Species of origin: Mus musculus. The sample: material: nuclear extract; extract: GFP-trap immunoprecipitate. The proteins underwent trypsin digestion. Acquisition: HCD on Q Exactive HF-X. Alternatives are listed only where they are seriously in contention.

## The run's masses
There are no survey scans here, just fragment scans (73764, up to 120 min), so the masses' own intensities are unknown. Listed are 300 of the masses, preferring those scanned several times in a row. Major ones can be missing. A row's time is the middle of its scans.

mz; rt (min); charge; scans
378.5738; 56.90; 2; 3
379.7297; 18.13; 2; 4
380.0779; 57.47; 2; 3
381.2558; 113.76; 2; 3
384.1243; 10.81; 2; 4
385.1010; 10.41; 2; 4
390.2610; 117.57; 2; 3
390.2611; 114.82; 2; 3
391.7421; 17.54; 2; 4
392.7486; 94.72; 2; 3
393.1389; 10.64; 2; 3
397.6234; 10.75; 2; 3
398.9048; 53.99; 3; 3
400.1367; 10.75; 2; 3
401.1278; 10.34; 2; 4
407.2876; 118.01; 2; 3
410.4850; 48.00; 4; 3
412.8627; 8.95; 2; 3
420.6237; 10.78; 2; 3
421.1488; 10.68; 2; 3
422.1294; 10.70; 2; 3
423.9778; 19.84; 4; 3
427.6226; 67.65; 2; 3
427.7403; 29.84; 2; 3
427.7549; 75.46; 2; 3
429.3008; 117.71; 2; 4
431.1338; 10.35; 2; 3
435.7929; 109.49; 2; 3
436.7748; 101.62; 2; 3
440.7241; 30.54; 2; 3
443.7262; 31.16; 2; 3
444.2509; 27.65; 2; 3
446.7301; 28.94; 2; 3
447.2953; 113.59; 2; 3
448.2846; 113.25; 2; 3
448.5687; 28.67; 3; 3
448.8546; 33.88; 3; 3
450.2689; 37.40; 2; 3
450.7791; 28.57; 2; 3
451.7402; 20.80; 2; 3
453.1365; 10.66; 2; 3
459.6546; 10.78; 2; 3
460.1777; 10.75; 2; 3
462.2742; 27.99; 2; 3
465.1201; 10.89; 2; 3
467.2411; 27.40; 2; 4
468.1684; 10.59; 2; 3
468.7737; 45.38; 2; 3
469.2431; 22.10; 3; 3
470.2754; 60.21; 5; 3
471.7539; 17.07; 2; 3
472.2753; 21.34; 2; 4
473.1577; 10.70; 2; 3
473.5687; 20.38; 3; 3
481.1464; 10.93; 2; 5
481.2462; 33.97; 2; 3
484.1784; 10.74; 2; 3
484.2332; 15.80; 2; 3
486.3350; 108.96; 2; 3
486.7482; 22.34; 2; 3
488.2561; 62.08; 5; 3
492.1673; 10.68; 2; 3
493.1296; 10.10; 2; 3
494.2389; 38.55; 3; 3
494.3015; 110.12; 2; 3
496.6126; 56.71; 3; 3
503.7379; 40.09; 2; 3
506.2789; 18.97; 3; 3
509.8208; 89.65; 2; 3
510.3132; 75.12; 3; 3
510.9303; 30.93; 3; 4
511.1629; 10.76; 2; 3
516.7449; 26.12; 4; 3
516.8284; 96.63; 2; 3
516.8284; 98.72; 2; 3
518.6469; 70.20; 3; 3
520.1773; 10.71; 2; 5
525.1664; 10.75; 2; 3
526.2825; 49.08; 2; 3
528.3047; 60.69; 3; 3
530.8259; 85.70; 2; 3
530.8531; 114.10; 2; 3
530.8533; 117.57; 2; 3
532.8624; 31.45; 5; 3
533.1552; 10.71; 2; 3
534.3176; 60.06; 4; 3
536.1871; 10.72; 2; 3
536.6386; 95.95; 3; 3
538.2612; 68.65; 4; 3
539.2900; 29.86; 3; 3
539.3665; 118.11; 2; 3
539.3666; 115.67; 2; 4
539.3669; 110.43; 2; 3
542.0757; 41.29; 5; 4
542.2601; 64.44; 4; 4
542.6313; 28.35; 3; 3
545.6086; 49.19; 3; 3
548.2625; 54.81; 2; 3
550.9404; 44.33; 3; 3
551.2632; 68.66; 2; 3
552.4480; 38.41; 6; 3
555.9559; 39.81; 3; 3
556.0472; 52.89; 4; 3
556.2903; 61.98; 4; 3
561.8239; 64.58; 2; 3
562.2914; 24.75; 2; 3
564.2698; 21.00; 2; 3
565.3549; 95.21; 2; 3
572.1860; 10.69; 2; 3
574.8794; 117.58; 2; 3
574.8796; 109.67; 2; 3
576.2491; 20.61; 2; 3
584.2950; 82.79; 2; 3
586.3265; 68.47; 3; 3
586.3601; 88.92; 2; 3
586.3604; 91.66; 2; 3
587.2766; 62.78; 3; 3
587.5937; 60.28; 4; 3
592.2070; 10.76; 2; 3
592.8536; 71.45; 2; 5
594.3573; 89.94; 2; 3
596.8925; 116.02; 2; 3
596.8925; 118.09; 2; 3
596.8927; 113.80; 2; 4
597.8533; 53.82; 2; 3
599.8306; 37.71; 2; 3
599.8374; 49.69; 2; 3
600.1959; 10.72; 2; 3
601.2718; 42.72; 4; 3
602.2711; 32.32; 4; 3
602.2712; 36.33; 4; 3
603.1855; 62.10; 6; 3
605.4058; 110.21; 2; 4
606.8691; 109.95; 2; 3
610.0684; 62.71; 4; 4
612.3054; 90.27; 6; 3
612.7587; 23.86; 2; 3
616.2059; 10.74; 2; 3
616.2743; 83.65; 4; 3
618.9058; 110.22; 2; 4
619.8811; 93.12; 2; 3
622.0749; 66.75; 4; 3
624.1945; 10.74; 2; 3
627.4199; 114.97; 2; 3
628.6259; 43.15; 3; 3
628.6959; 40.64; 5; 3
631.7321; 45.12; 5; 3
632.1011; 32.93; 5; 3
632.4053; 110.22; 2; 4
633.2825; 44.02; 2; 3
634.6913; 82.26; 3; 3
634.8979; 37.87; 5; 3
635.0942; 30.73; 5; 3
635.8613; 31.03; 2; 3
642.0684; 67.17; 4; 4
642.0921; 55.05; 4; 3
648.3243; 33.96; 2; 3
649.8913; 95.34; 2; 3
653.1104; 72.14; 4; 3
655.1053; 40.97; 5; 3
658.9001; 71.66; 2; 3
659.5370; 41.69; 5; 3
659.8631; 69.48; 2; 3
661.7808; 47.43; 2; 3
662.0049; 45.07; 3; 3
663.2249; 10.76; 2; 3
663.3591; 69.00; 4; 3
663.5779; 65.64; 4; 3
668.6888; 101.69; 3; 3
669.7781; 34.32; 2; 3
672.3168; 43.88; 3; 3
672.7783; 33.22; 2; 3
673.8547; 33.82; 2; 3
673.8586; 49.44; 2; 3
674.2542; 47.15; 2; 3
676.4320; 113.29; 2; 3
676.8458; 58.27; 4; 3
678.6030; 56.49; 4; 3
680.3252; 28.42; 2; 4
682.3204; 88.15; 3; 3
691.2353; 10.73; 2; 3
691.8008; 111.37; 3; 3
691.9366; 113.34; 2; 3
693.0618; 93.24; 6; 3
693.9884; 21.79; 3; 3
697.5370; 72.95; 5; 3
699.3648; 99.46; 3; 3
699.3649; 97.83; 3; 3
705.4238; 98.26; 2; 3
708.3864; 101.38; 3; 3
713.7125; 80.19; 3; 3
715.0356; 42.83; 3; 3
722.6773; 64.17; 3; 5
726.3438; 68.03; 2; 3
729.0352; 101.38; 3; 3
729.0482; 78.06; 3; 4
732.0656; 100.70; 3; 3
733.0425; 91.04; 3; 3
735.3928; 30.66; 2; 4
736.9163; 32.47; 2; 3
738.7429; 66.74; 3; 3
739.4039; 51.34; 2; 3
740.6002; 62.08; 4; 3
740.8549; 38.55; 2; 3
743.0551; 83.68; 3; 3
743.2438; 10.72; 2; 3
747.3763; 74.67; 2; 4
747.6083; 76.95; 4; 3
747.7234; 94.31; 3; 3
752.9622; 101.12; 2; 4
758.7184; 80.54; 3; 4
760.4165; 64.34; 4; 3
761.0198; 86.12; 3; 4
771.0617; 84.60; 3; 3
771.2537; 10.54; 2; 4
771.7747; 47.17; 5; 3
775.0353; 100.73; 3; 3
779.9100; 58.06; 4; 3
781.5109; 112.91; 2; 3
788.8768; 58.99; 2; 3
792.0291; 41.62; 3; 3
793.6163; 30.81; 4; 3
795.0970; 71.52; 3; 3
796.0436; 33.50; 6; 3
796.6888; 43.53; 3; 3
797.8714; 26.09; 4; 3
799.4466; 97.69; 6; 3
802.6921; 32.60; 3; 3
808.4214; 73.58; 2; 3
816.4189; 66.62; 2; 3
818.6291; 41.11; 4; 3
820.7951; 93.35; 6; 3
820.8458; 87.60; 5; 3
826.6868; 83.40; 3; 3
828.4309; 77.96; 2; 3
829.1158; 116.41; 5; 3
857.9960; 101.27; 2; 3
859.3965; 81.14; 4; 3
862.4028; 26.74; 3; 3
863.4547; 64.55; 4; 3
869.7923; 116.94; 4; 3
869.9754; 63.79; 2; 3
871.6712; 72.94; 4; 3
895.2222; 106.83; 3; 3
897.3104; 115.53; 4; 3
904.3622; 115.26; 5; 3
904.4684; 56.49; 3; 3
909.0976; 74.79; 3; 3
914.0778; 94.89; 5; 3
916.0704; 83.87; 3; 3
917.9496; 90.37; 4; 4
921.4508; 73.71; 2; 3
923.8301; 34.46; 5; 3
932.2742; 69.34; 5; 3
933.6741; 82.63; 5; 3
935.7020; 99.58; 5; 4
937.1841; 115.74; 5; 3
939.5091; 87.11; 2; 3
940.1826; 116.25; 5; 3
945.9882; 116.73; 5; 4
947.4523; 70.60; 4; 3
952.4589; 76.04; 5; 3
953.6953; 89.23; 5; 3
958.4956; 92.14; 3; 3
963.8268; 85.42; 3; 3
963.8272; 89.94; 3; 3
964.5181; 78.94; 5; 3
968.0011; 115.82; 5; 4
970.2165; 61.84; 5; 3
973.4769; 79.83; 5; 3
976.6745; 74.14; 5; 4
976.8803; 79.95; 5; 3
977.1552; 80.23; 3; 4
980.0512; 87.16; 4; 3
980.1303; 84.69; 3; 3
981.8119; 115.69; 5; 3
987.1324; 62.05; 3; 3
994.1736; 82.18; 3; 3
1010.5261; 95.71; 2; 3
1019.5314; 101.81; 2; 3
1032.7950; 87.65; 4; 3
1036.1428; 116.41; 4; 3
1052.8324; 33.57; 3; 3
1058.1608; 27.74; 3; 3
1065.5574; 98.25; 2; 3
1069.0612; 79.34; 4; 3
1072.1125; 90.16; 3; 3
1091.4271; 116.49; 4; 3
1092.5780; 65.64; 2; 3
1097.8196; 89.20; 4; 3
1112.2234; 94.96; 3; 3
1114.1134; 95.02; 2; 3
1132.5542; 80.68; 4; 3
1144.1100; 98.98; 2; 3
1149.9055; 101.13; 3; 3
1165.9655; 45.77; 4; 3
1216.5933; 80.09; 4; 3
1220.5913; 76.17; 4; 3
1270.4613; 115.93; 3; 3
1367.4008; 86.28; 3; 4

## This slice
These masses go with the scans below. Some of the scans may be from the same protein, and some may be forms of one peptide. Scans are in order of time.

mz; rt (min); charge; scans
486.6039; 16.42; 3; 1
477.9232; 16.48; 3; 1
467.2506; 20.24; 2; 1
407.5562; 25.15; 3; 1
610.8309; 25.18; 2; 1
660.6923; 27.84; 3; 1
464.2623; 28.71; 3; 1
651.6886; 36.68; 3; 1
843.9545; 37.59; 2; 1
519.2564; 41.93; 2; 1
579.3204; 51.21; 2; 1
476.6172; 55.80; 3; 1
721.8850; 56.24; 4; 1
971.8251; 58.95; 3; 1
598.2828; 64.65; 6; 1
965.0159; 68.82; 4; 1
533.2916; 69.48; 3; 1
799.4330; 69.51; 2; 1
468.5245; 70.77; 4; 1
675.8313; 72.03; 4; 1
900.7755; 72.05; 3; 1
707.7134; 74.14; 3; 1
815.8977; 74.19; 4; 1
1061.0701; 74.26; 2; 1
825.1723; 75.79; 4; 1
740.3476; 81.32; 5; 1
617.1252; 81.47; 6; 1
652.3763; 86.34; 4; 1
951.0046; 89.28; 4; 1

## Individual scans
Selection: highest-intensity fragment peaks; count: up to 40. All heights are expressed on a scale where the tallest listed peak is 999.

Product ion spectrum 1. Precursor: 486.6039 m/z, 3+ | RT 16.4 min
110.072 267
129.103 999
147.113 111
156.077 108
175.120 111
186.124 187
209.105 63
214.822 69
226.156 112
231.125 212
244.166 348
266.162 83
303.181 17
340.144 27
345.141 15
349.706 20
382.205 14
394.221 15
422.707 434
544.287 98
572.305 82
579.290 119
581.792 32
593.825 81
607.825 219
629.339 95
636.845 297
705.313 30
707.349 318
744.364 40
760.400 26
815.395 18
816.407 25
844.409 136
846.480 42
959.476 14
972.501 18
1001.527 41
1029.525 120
Assigned peaks: {"129.103": "y1-H2O", "147.113": "y1", "186.124": "b2", "226.156": "y2-H2O", "244.166": "y2", "349.706": "b7 2+", "544.287": "y11 2+", "572.305": "b12 2+", "607.825": "b13 2+", "636.845": "y13 2+", "760.400": "y8"}
Interpretation: GKGKGNRPGYAGAPK, 0.90
Looks chimeric with: KHQEFAGR, charge 2, m/z 486.75; its peaks: y1 175.120, b2 266.162, y3 303.181, b3 394.221, y5 579.290, y6 707.349, y7 844.409

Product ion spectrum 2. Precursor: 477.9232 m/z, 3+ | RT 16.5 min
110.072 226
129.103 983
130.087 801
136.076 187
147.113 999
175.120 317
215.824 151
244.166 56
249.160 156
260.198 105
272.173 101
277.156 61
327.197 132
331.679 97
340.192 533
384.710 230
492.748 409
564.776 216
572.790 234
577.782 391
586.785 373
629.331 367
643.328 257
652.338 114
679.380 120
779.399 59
Assigned peaks: {"129.103": "y1-H2O", "130.087": "y1-NH3", "147.113": "y1", "260.198": "y2", "327.197": "b5 2+", "384.710": "b6 2+", "492.748": "b8 2+", "577.782": "b10-H2O 2+", "586.785": "b10 2+", "643.328": "b11 2+", "652.338": "y11 2+"}
Interpretation: KRPRDDTDSTLK, 0.99

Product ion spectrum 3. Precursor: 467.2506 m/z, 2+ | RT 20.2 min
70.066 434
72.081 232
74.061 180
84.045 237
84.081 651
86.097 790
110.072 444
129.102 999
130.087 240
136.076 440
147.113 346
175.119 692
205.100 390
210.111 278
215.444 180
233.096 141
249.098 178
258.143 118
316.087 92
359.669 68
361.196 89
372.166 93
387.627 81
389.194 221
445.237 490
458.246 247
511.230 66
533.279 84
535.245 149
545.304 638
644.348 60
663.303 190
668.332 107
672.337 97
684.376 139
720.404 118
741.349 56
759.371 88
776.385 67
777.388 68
Assigned peaks: {"70.066": "immonium P", "72.081": "immonium V", "74.061": "a1", "175.119": "y1", "205.100": "a2", "233.096": "b2", "361.196": "a3", "372.166": "b3-NH3", "389.194": "b3", "458.246": "precursor-H2O 2+", "545.304": "y5", "644.348": "a6", "672.337": "b6", "684.376": "y6-NH3", "759.371": "b7"}
Interpretation: TMRPSVSR, 0.85

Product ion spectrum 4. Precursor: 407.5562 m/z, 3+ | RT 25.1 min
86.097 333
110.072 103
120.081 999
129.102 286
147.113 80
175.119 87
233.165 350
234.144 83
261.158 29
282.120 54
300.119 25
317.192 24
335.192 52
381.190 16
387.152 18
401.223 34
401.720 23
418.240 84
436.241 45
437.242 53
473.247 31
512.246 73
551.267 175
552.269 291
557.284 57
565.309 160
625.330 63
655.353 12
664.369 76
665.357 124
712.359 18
Assigned peaks: {"110.072": "immonium H", "120.081": "immonium F", "175.119": "y1", "282.120": "int. GSH", "317.192": "y3", "381.190": "int. GSHV", "401.223": "y7 2+", "418.240": "y4", "473.247": "y9 2+", "557.284": "b5", "565.309": "y5", "664.369": "y6"}
Interpretation: FKGSHVFTAAR, 0.99

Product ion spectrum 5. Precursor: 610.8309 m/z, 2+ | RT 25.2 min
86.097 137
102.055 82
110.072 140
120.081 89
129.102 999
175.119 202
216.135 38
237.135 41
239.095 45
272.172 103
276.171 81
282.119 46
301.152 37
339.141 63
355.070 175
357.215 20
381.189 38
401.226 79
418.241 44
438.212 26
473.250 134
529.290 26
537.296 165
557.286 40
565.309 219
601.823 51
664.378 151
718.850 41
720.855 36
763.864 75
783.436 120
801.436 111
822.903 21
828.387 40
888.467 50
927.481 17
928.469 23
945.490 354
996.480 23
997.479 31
Same neutral mass as scan 4, in a different charge state and at about the same time. Shared peaks include scan 4's b5, y1, y4, y5, y6, y7 2+ and y9 2+.
Assigned peaks: {"110.072": "immonium H", "120.081": "immonium F", "175.119": "y1", "237.135": "int. HV", "276.171": "b2", "282.119": "int. GSH", "381.189": "int. GSHV", "401.226": "y7 2+", "418.241": "y4", "473.250": "y9 2+", "529.290": "a5", "537.296": "y10 2+", "557.286": "b5", "565.309": "y5", "601.823": "precursor-H2O 2+", "664.378": "y6", "801.436": "y7", "888.467": "y8", "927.481": "y9-H2O", "928.469": "y9-NH3", "945.490": "y9"}
Interpretation: FKGSHVFTAAR, 0.99

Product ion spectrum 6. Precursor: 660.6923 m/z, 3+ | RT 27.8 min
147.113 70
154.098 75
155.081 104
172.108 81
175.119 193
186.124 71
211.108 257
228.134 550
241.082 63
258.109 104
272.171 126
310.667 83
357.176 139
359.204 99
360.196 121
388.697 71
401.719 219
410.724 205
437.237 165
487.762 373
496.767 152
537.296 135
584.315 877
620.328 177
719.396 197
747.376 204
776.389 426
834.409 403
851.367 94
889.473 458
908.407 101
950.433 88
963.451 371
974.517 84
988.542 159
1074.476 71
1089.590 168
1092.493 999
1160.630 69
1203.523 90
Assigned peaks: {"175.119": "y1", "258.109": "int. QE", "310.667": "b6 2+", "388.697": "y6 2+", "401.719": "b8-H2O 2+", "410.724": "b8 2+", "437.237": "b9-H2O 2+", "487.762": "b10-H2O 2+", "496.767": "b10 2+", "537.296": "b11-H2O 2+", "620.328": "b6", "719.396": "b7", "776.389": "y6", "889.473": "y7", "974.517": "b10-H2O", "988.542": "y8", "1089.590": "y9", "1160.630": "y10"}
Interpretation: HRASPAVTATVLSQEKER, 0.90
Looks chimeric with: VQEESYPQSPR, charge 2, m/z 660.31; its peaks: b2 228.134, y2 272.171, b3 357.176, y3 359.204, y5 584.315, y6 747.376, y7 834.409, y8 963.451, y9 1092.493

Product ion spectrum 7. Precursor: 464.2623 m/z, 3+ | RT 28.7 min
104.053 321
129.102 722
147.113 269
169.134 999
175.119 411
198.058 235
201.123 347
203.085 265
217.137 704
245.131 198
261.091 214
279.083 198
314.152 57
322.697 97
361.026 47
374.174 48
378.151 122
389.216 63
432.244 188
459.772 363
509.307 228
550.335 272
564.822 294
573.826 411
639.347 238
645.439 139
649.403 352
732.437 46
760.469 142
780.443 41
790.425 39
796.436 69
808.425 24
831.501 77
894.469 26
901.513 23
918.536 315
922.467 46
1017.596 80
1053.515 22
Assigned peaks: {"104.053": "immonium M", "175.119": "y1", "217.137": "a2", "245.131": "b2", "261.091": "int. ME", "374.174": "b3", "459.772": "y8 2+", "509.307": "y9 2+", "564.822": "y10-H2O 2+", "573.826": "y10 2+", "639.347": "y11 2+", "645.439": "y5", "760.469": "y6", "831.501": "y7", "901.513": "y8-NH3", "918.536": "y8", "1017.596": "y9"}
Interpretation: LMEVSADKTKIR, 0.99

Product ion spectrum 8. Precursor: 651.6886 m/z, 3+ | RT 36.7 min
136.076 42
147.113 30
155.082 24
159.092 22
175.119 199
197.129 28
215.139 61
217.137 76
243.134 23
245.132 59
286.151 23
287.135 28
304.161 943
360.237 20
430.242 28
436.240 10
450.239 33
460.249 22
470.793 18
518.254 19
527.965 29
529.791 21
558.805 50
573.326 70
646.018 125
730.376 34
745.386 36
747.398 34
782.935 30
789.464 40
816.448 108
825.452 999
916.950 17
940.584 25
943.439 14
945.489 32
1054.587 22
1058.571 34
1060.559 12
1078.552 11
Assigned peaks: {"175.119": "y1", "197.129": "int. PV", "215.139": "a2", "243.134": "b2", "286.151": "y2-H2O", "287.135": "y2-NH3", "304.161": "y2", "450.239": "b7 2+", "518.254": "y4", "527.965": "y13 3+", "646.018": "precursor-NH3 3+", "745.386": "y6", "782.935": "y13-NH3 2+", "816.448": "b14-H2O 2+", "825.452": "b14 2+", "1054.587": "y9", "1078.552": "b9-NH3"}
Interpretation: ELESQRRPVIQVVDER, 0.90
Looks chimeric with: MLIEKDPSLEK, charge 2, m/z 651.85; its peaks: y1 147.113, b2 245.132, y5 573.326, b6 730.376, y8 945.489, y9 1058.571

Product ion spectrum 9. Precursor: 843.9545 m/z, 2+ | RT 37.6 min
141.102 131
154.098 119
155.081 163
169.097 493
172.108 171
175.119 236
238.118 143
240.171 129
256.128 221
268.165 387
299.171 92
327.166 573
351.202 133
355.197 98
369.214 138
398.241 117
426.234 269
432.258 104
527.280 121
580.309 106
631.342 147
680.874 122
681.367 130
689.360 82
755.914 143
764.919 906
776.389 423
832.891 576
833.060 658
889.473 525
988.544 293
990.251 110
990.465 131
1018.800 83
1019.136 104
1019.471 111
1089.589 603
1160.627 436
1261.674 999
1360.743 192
Against scan 6, this peptide measures about 293.16 Da lighter. The peaks in common include scan 6's y1, y6, y7, y8, y9 and y10. Moved by the same mass: that scan's b6 to 327.166 (b4 here), b7 to 426.234 (b5 here).
Assigned peaks: {"141.102": "int. PA-CO", "169.097": "int. PA", "175.119": "y1", "238.118": "b3-H2O", "256.128": "b3", "268.165": "int. PAV", "299.171": "a4", "327.166": "b4", "355.197": "int. SPAV", "369.214": "int. PAVT", "398.241": "a5", "426.234": "b5", "432.258": "y3", "527.280": "b6", "580.309": "b7-H2O", "631.342": "y11 2+", "680.874": "y12 2+", "689.360": "y5", "755.914": "y14-H2O 2+", "764.919": "y14 2+", "776.389": "y6", "889.473": "y7", "988.544": "y8", "1089.589": "y9", "1160.627": "y10", "1261.674": "y11", "1360.743": "y12"}
Interpretation: ASPAVTATVLSQEKER, 0.99

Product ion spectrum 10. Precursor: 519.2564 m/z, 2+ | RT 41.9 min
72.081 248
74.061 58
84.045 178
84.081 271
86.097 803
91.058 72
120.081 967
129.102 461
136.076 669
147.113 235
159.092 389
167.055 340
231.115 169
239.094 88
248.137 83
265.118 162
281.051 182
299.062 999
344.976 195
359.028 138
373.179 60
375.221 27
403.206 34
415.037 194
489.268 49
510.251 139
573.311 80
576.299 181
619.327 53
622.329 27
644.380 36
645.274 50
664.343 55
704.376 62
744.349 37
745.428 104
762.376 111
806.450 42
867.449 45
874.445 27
Assigned peaks: {"72.081": "immonium V", "84.045": "immonium E-H2O", "84.081": "immonium K-NH3", "120.081": "immonium F", "129.102": "y1-H2O", "147.113": "y1", "159.092": "immonium W", "248.137": "a2", "373.179": "y6-NH3 2+", "375.221": "y3", "489.268": "y4", "510.251": "precursor-H2O 2+", "576.299": "y5", "645.274": "b5-H2O", "744.349": "b6-H2O", "762.376": "y6"}
Interpretation: QFWSNVEK, 0.99

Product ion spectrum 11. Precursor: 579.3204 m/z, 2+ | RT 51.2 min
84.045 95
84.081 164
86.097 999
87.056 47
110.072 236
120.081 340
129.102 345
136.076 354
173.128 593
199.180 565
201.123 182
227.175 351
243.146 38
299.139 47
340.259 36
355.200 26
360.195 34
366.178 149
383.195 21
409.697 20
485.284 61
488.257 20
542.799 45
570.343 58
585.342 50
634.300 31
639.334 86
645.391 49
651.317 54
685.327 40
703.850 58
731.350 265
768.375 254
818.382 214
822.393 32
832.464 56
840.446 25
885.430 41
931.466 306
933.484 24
Assigned peaks: {"84.045": "immonium E-H2O", "86.097": "immonium L/I", "173.128": "int. LS-CO", "199.180": "a2", "201.123": "int. LS", "227.175": "b2", "340.259": "b3", "366.178": "y6 2+", "409.697": "y7 2+", "634.300": "y5", "731.350": "y6", "818.382": "y7", "931.466": "y8"}
Interpretation: LILSPEMQAR, 0.90

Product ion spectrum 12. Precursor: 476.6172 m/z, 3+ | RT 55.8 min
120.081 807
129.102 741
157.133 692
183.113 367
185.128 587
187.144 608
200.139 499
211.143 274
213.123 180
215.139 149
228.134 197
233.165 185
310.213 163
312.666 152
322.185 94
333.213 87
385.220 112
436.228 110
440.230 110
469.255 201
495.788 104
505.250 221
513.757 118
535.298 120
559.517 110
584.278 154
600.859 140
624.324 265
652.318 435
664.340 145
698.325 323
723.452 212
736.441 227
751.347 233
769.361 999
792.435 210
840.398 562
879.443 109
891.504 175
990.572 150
Assigned peaks: {"120.081": "immonium F", "200.139": "a2", "228.134": "b2", "310.213": "int. PIV", "436.228": "y3", "495.788": "y8 2+", "535.298": "y4", "600.859": "y10 2+", "664.340": "y5", "792.435": "y6", "891.504": "y7", "990.572": "y8"}
Interpretation: LNPIVVKEVFNR, 0.99
Looks chimeric with: SRGFGFILFKDSSSVEK, charge 4, m/z 476.75; its peaks: b5 505.250, b6 652.318, y7 751.347, y8 879.443

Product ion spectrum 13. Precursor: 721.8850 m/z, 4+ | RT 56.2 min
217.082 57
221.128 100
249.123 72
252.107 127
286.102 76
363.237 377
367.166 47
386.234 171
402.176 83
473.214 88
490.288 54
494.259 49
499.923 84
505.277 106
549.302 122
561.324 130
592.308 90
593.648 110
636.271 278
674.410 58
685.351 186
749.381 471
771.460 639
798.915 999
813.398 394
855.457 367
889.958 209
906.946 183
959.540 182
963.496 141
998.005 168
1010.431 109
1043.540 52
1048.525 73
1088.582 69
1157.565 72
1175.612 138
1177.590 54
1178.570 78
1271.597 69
Assigned peaks: {"217.082": "int. SE", "386.234": "y7 2+", "490.288": "y4", "499.923": "b13 3+", "561.324": "y5", "674.410": "y6", "685.351": "b11 2+", "749.381": "b13 2+", "771.460": "y7", "798.915": "b14 2+", "855.457": "b15 2+", "959.540": "y9", "963.496": "b17 2+", "998.005": "b18-H2O 2+", "1048.525": "b19-H2O 2+", "1088.582": "y10", "1175.612": "y11"}
Interpretation: RVETSQHFRIDGAVISESTPIAETIK, 0.90

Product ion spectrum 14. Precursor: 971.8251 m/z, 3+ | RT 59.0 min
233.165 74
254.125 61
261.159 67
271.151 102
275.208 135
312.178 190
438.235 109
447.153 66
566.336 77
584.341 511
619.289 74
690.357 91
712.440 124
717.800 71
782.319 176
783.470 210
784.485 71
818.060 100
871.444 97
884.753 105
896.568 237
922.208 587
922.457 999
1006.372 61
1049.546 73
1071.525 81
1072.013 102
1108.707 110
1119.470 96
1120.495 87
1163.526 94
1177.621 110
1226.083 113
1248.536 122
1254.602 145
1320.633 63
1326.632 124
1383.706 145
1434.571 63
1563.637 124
Assigned peaks: {"275.208": "y2", "438.235": "int. KPPD", "447.153": "b4", "566.336": "y5-H2O", "584.341": "y5", "712.440": "y6", "717.800": "b13 2+", "782.319": "b14 2+", "783.470": "y7", "896.568": "y8", "1108.707": "y10", "1119.470": "b10", "1248.536": "b11", "1434.571": "b13", "1563.637": "b14"}
Interpretation: AMDEMNGKEIEGEEIEIVLAKPPDKK, 0.90

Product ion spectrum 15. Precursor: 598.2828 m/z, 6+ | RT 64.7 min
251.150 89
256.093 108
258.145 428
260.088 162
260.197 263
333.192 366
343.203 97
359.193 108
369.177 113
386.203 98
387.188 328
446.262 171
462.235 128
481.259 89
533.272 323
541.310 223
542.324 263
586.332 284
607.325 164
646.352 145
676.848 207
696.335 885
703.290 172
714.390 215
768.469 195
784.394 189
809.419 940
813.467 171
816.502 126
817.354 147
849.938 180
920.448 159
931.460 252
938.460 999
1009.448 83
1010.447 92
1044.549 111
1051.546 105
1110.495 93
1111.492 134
Assigned peaks: {"260.088": "int. SGD", "260.197": "y2", "446.262": "y4", "462.235": "int. LFSN", "481.259": "y12 3+", "784.394": "y7", "931.460": "y8", "1044.549": "y9"}
Interpretation: M(+15.99)GCLLKFSGDLDDQTCREDLHFLFSNHGEIK, 0.60

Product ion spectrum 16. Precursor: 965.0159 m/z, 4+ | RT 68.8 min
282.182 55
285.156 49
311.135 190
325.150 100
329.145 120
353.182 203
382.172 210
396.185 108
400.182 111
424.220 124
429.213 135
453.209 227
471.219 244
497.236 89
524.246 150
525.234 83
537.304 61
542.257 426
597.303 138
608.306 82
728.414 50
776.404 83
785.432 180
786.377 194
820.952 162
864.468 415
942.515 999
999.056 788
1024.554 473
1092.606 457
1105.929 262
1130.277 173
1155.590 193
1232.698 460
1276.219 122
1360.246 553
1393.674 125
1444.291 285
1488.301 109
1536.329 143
Assigned peaks: {"282.182": "int. PAI", "285.156": "int. AAAA", "311.135": "b3-H2O", "329.145": "b3", "353.182": "int. PSPA", "382.172": "b4-H2O", "400.182": "b4", "424.220": "int. PAPAS", "429.213": "int. PFPS", "453.209": "b5-H2O", "471.219": "b5", "524.246": "b6-H2O", "525.234": "b6-NH3", "537.304": "int. PASPAI", "542.257": "b6", "597.303": "int. PFPSPA", "728.414": "y13 2+", "785.432": "y15 2+", "786.377": "b8", "820.952": "y16 2+", "864.468": "y17 2+", "942.515": "y19 2+", "999.056": "y20 2+", "1024.554": "y32 3+", "1105.929": "y34 3+", "1232.698": "y25 2+", "1276.219": "y26 2+", "1360.246": "y28 2+", "1393.674": "b15", "1444.291": "y30 2+", "1536.329": "y32 2+"}
Interpretation: EQAAAAPFPSPAPASPAISVIGVSAGGHTLSRPPPAQVPR, 0.90

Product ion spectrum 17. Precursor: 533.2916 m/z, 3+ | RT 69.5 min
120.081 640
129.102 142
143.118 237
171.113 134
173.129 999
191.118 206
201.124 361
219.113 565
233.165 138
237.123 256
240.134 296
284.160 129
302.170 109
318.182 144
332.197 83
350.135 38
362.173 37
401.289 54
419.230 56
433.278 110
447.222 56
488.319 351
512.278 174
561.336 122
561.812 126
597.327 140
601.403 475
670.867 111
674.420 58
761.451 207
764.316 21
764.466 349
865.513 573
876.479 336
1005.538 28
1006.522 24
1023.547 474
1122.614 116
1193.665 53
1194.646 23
Assigned peaks: {"120.081": "immonium F", "129.102": "y1-H2O", "240.134": "b3-H2O", "318.182": "int. FAV", "332.197": "int. IFA", "350.135": "int. FDS", "362.173": "int. VFD", "419.230": "int. SIFA", "433.278": "y4", "512.278": "y9 2+", "561.336": "y5", "561.812": "y10 2+", "597.327": "y11 2+", "670.867": "y12 2+", "674.420": "y6", "761.451": "y7", "876.479": "y8", "1005.538": "y9-H2O", "1006.522": "y9-NH3", "1023.547": "y9", "1122.614": "y10"}
Interpretation: GSIFAVFDSIQSAKK, 0.99

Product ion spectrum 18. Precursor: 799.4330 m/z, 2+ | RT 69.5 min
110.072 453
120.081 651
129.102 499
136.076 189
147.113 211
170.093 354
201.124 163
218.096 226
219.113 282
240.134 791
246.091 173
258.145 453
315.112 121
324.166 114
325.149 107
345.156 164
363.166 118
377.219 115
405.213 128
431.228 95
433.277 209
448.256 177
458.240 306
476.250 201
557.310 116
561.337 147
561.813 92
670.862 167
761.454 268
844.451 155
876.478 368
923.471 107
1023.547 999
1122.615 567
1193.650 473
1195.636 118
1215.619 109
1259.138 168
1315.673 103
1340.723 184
Same neutral mass as scan 17, at another charge and at about the same time. Recurring here: that scan's y4, y5, y7, y8, y9, y10, y10 2+ and y12 2+.
Assigned peaks: {"120.081": "immonium F", "129.102": "y1-H2O", "147.113": "y1", "201.124": "int. SI", "219.113": "int. FA", "240.134": "b3-H2O", "258.145": "b3", "377.219": "a4", "405.213": "b4", "433.277": "y4", "448.256": "a5", "458.240": "b5-H2O", "476.250": "b5", "557.310": "b6-H2O", "561.337": "y5", "561.813": "y10 2+", "670.862": "y12 2+", "761.454": "y7", "876.478": "y8", "1023.547": "y9", "1122.615": "y10", "1193.650": "y11", "1340.723": "y12"}
Interpretation: GSIFAVFDSIQSAKK, 0.99

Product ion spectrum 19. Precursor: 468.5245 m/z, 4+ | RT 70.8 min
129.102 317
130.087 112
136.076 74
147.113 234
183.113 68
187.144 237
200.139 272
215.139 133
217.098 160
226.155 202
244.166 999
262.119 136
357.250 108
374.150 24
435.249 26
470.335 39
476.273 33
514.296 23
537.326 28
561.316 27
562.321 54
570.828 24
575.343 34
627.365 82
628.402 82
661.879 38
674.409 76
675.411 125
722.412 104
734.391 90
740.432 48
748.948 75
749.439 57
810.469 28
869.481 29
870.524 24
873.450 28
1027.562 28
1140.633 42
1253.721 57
Assigned peaks: {"129.102": "y1-H2O", "130.087": "y1-NH3", "147.113": "y1", "187.144": "int. TL-CO", "215.139": "int. TL", "226.155": "y2-H2O", "244.166": "y2", "262.119": "b2", "357.250": "y3", "470.335": "y4", "537.326": "y14 3+", "575.343": "y15 3+", "628.402": "y6", "740.432": "y13-NH3 2+", "748.948": "y13 2+", "870.524": "y8", "873.450": "b7"}
Interpretation: FNINDRIKELGTLIPK, 0.99

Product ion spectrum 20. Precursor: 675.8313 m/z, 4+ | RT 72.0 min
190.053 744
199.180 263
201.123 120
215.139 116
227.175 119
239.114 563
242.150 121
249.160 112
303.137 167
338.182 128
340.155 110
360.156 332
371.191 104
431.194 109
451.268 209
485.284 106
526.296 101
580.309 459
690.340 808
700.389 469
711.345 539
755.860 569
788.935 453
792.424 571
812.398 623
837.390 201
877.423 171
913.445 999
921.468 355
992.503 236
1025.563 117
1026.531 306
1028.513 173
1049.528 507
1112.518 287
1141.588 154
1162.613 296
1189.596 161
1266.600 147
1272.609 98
Assigned peaks: {"215.139": "int. LT", "239.114": "b2", "338.182": "y2", "451.268": "y3", "580.309": "y4", "690.340": "b13 2+", "711.345": "y5", "755.860": "b14 2+", "812.398": "y6", "837.390": "b15 2+", "913.445": "y7", "1026.531": "y8", "1112.518": "b10", "1189.596": "y9", "1266.600": "b12"}
Interpretation: THTMLGREGEPGIMYLTTMELYR selected as M+1, 0.99

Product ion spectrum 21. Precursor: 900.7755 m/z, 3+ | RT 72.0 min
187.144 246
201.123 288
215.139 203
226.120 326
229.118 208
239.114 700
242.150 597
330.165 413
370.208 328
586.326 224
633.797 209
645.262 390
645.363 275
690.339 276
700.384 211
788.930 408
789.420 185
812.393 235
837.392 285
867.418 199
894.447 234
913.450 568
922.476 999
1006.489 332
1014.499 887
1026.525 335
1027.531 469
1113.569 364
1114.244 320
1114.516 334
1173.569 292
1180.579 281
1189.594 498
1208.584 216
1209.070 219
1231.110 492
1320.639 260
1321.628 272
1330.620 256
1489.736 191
Assigned peaks: {"239.114": "b2", "633.797": "b12 2+", "690.339": "b13 2+", "812.393": "y6", "837.392": "b15 2+", "894.447": "precursor-H2O 3+", "913.450": "y7", "1026.525": "y8", "1027.531": "y8 13C", "1180.579": "y20 2+", "1189.594": "y9", "1231.110": "y21 2+", "1320.639": "y10"}
Interpretation: THTMLGREGEPGIMYLTTMELYR selected as M+1, 0.90

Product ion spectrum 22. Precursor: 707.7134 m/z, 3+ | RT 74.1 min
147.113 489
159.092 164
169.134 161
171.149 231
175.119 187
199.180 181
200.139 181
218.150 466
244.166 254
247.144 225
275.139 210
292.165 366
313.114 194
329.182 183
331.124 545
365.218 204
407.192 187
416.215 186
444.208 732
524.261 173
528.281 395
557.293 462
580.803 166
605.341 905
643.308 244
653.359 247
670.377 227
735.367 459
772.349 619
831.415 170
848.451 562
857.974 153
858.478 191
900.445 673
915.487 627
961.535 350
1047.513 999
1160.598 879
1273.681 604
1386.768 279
Assigned peaks: {"147.113": "y1", "200.139": "y2-H2O", "218.150": "y2", "275.139": "b2-NH3", "292.165": "b2", "313.114": "int. DTN-H2O", "329.182": "int. TNL", "331.124": "int. DTN", "365.218": "y3", "407.192": "b3", "416.215": "b7-NH3 2+", "444.208": "int. DTNL", "524.261": "y8 2+", "528.281": "y4", "580.803": "y9 2+", "643.308": "y5", "653.359": "y16 3+", "735.367": "b6", "772.349": "y6", "848.451": "b7", "857.974": "y14 2+", "858.478": "y14 2+ 13C", "900.445": "y7", "915.487": "y15 2+", "961.535": "b8", "1047.513": "y8", "1160.598": "y9", "1273.681": "y10", "1386.768": "y11"}
Interpretation: YKDTNLLILFKEDYFAK, 0.99

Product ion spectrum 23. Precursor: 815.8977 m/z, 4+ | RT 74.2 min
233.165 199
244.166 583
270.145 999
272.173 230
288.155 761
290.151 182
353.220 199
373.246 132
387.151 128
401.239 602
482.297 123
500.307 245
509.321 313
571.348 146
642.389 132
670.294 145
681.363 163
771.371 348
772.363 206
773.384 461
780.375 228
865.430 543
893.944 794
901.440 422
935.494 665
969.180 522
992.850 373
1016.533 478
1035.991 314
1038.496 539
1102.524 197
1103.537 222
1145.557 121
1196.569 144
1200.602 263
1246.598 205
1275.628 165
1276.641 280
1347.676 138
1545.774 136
Assigned peaks: none
Interpretation: none found

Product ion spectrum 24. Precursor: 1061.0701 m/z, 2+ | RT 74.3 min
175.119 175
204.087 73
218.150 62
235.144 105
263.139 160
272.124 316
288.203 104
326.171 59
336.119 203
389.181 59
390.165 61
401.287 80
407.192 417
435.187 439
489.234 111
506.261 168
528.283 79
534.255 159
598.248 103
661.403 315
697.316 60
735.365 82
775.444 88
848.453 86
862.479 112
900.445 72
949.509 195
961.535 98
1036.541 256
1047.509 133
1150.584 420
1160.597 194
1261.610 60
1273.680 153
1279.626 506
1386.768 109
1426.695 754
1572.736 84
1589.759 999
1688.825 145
The same neutral mass as scan 22, in a different charge state and at about the same time. The peaks in common include that scan's b8, y2, y4, y7, y8, y9, y10 and y11.
Assigned peaks: {"218.150": "y2", "389.181": "b3-H2O", "390.165": "b3-NH3", "407.192": "b3", "528.283": "y4", "735.365": "b6", "848.453": "b7", "900.445": "y7", "961.535": "b8", "1047.509": "y8", "1160.597": "y9", "1273.680": "y10", "1386.768": "y11"}
Interpretation: YKDTNLLILFKEDYFAK, 0.99
Looks chimeric with: VGDYVYFENSSSNPYLIR, charge 2, m/z 1062.01; its peaks: y1 175.119, b3 272.124, y2 288.203, y3 401.287, b4 435.187, b5 534.255, y5 661.403, b6 697.316, y6 775.444, y7 862.479, y8 949.509, y9 1036.541, y10 1150.584, y11 1279.626, y12 1426.695, y13 1589.759, y14 1688.825

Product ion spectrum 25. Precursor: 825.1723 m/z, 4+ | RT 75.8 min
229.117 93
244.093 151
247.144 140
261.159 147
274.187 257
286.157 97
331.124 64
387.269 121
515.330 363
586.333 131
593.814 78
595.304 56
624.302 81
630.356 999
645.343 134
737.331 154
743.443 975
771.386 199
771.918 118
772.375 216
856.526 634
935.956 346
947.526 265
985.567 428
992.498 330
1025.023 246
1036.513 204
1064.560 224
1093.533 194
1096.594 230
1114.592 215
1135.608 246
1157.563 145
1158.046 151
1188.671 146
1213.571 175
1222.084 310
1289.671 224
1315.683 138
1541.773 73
Assigned peaks: {"229.117": "int. DL", "244.093": "int. NE", "274.187": "y2", "331.124": "int. SNE", "387.269": "y3", "515.330": "y4", "624.302": "b16 3+", "630.356": "y5", "743.443": "y6", "771.386": "b13 2+", "856.526": "y7", "935.956": "b16 2+", "992.498": "b17 2+", "1096.594": "y9-NH3", "1157.563": "b20 2+"}
Interpretation: TDKPRLEDKDDLDVTELSNEQLLDQLVR, 0.90

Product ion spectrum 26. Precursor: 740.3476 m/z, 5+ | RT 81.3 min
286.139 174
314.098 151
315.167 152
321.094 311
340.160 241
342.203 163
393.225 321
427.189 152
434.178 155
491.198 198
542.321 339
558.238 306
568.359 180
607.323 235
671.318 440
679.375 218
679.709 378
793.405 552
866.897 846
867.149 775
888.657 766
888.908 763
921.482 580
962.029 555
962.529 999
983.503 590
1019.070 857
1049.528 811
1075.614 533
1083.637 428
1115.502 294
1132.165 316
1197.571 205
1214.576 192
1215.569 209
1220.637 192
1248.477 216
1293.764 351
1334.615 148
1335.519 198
Assigned peaks: {"393.225": "y3", "607.323": "y5", "793.405": "y6", "921.482": "y7", "983.503": "y16 2+", "1220.637": "y10"}
Interpretation: FSGDLDDQTCREDLHFLFSNHGEIKWVDFAR, 0.60

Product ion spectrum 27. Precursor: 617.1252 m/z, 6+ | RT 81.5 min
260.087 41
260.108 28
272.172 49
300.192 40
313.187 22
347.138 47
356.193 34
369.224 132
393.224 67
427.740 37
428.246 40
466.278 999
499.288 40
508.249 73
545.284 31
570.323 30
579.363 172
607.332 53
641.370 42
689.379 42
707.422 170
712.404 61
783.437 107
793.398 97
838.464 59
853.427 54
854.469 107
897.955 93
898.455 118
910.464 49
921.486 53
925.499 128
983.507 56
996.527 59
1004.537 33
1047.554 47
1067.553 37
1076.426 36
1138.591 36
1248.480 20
Assigned peaks: {"393.224": "y3", "508.249": "y4", "607.332": "y5", "793.398": "y6", "853.427": "y14 2+", "921.486": "y7", "983.507": "y16 2+"}
Interpretation: FSGDLDDQTCREDLHFLFSNHGEIKWVDFAR, 0.60
Looks chimeric with: SVLQAAAAAAASMQLPPPR, charge 3, m/z 617.34; its peaks: y2 272.172, b3 300.192, y3 369.224, y4 466.278, b5 499.288, b6 570.323, y5 579.363, y6 707.422, b9 783.437, y7 838.464, b10 854.469, y9 996.527

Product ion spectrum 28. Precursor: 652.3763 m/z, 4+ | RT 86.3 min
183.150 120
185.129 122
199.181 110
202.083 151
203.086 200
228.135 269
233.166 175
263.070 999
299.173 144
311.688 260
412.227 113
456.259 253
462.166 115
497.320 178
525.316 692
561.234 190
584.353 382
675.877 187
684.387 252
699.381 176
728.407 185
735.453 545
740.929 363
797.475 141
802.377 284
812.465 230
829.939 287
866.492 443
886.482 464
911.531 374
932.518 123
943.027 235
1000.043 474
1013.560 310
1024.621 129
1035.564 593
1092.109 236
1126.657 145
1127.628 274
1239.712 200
Assigned peaks: {"311.688": "b6 2+", "412.227": "b4", "456.259": "y4", "497.320": "a5", "525.316": "b5", "584.353": "y5", "675.877": "b12-NH3 2+", "699.381": "y6", "735.453": "b7", "740.929": "y13 2+", "797.475": "y14 2+", "812.465": "y7", "866.492": "b8", "911.531": "y8", "1013.560": "b9", "1024.621": "y9", "1126.657": "b10"}
Interpretation: RTPGIPLMFIIQNTIVLDKPSPR, 0.99

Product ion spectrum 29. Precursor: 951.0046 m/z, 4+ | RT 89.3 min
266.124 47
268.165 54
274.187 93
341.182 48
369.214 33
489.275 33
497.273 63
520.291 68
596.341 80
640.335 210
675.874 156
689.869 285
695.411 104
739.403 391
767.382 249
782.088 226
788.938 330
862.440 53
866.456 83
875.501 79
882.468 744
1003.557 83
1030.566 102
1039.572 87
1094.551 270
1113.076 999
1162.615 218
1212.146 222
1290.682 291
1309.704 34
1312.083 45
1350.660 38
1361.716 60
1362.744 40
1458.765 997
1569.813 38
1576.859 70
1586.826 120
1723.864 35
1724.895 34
Assigned peaks: {"266.124": "int. HQ", "268.165": "b3", "341.182": "int. PDK", "369.214": "b4", "497.273": "int. PDKGV", "520.291": "y4", "596.341": "int. PDKGVV", "640.335": "b12 2+", "689.869": "b13 2+", "739.403": "b14 2+", "788.938": "b15 2+", "862.440": "y15 2+", "875.501": "y7", "882.468": "b8", "1003.557": "y8", "1030.566": "b20-H2O 2+", "1039.572": "b20 2+", "1094.551": "b10", "1113.076": "y20 2+", "1162.615": "y21 2+", "1212.146": "y22 2+", "1290.682": "y11", "1361.716": "y12", "1458.765": "y13", "1569.813": "y14-NH3", "1576.859": "b15", "1586.826": "y14", "1723.864": "y15"}
Interpretation: GPLTIREDPDKGVVVPGLSFHQPASAEQLLEMLTR, 0.90

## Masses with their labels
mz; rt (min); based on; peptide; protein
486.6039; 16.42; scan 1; GKGKGNRPGYAGAPK; Ssb
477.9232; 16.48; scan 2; KRPRDDTDSTLK; Sympk
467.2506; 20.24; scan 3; TMRPSVSR; Kif18b
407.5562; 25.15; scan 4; FKGSHVFTAAR; Ssb
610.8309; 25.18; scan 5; FKGSHVFTAAR; Ssb
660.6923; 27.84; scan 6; HRASPAVTATVLSQEKER; Ncor2
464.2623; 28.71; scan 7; LMEVSADKTKIR; Ssb
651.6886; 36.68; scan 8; ELESQRRPVIQVVDER; Kif18b
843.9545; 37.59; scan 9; ASPAVTATVLSQEKER; Ncor2
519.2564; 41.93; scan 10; QFWSNVEK; Srcap
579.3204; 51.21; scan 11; LILSPEMQAR; Srcap
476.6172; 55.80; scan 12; LNPIVVKEVFNR; Sympk
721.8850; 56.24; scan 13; RVETSQHFRIDGAVISESTPIAETIK; Tmpo
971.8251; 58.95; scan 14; AMDEMNGKEIEGEEIEIVLAKPPDKK; Hnrnpr
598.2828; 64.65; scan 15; M(+15.99)GCLLKFSGDLDDQTCREDLHFLFSNHGEIK (uncertain); Ssb, if the peptide is right
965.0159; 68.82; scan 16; EQAAAAPFPSPAPASPAISVIGVSAGGHTLSRPPPAQVPR; Tfe3
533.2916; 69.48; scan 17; GSIFAVFDSIQSAKK; Ssb
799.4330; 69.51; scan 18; GSIFAVFDSIQSAKK; Ssb
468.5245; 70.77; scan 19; FNINDRIKELGTLIPK; Tfe3 (or a close relative)
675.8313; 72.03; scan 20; THTMLGREGEPGIMYLTTMELYR selected as M+1; Kif18b
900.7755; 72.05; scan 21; THTMLGREGEPGIMYLTTMELYR selected as M+1; Kif18b
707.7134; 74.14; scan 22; YKDTNLLILFKEDYFAK; Ssb
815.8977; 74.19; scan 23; unknown; -
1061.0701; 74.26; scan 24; YKDTNLLILFKEDYFAK; Ssb
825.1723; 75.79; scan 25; TDKPRLEDKDDLDVTELSNEQLLDQLVR; a variant or close relative of Tmpo
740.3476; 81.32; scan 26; FSGDLDDQTCREDLHFLFSNHGEIKWVDFAR (uncertain); Ssb, if the peptide is right
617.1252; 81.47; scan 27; FSGDLDDQTCREDLHFLFSNHGEIKWVDFAR (uncertain); Ssb, if the peptide is right
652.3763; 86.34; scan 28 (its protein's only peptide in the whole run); RTPGIPLMFIIQNTIVLDKPSPR; Utp23 (rests on one peptide)
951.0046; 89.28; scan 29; GPLTIREDPDKGVVVPGLSFHQPASAEQLLEMLTR; Kif18b

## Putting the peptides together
- Scans 1, 4, 5, 7, 17, 18, 22 and 24: 5 peptides of Lupus La protein homolog (Ssb, P32067). These scans cover residues 79-90, 152-166, 175-191, 339-349 and 353-367 of its 415 residues. Scans 15, 26 and 27 may belong here too.
- Scans 2 and 12: 2 peptides of Symplekin (Sympk, Q80X82). These scans cover residues 347-358 and 913-924 of its 1288 residues.
- Scans 3, 8, 20, 21 and 29: 4 peptides of Kinesin-like protein KIF18B (Kif18b, Q6PFD6). These scans cover residues 23-38, 118-140, 173-207 and 779-786 of its 834 residues.
- Scans 6 and 9: 2 peptides of Nuclear receptor co-repressor 2 (Ncor2, D3Z2J5). These scans cover residues 70-87 of its 1025 residues.
- Scans 10 and 11: 2 peptides of Snf2-related CREBBP activator protein (Srcap, A0A087WQ44). These scans cover residues 204-211 and 1181-1190 of its 3271 residues.
- Scans 13 and 25: 2 peptides of Lamina-associated polypeptide 2, isoforms beta/delta/epsilon/gamma (Tmpo, Q61029) or of its close relatives.
- Scans 16 and 19: 2 peptides of Transcription factor E3 (Tfe3, Q64092). These scans cover residues 134-173 and 359-374 of its 572 residues. 1 of the peptides could also come from a close relative.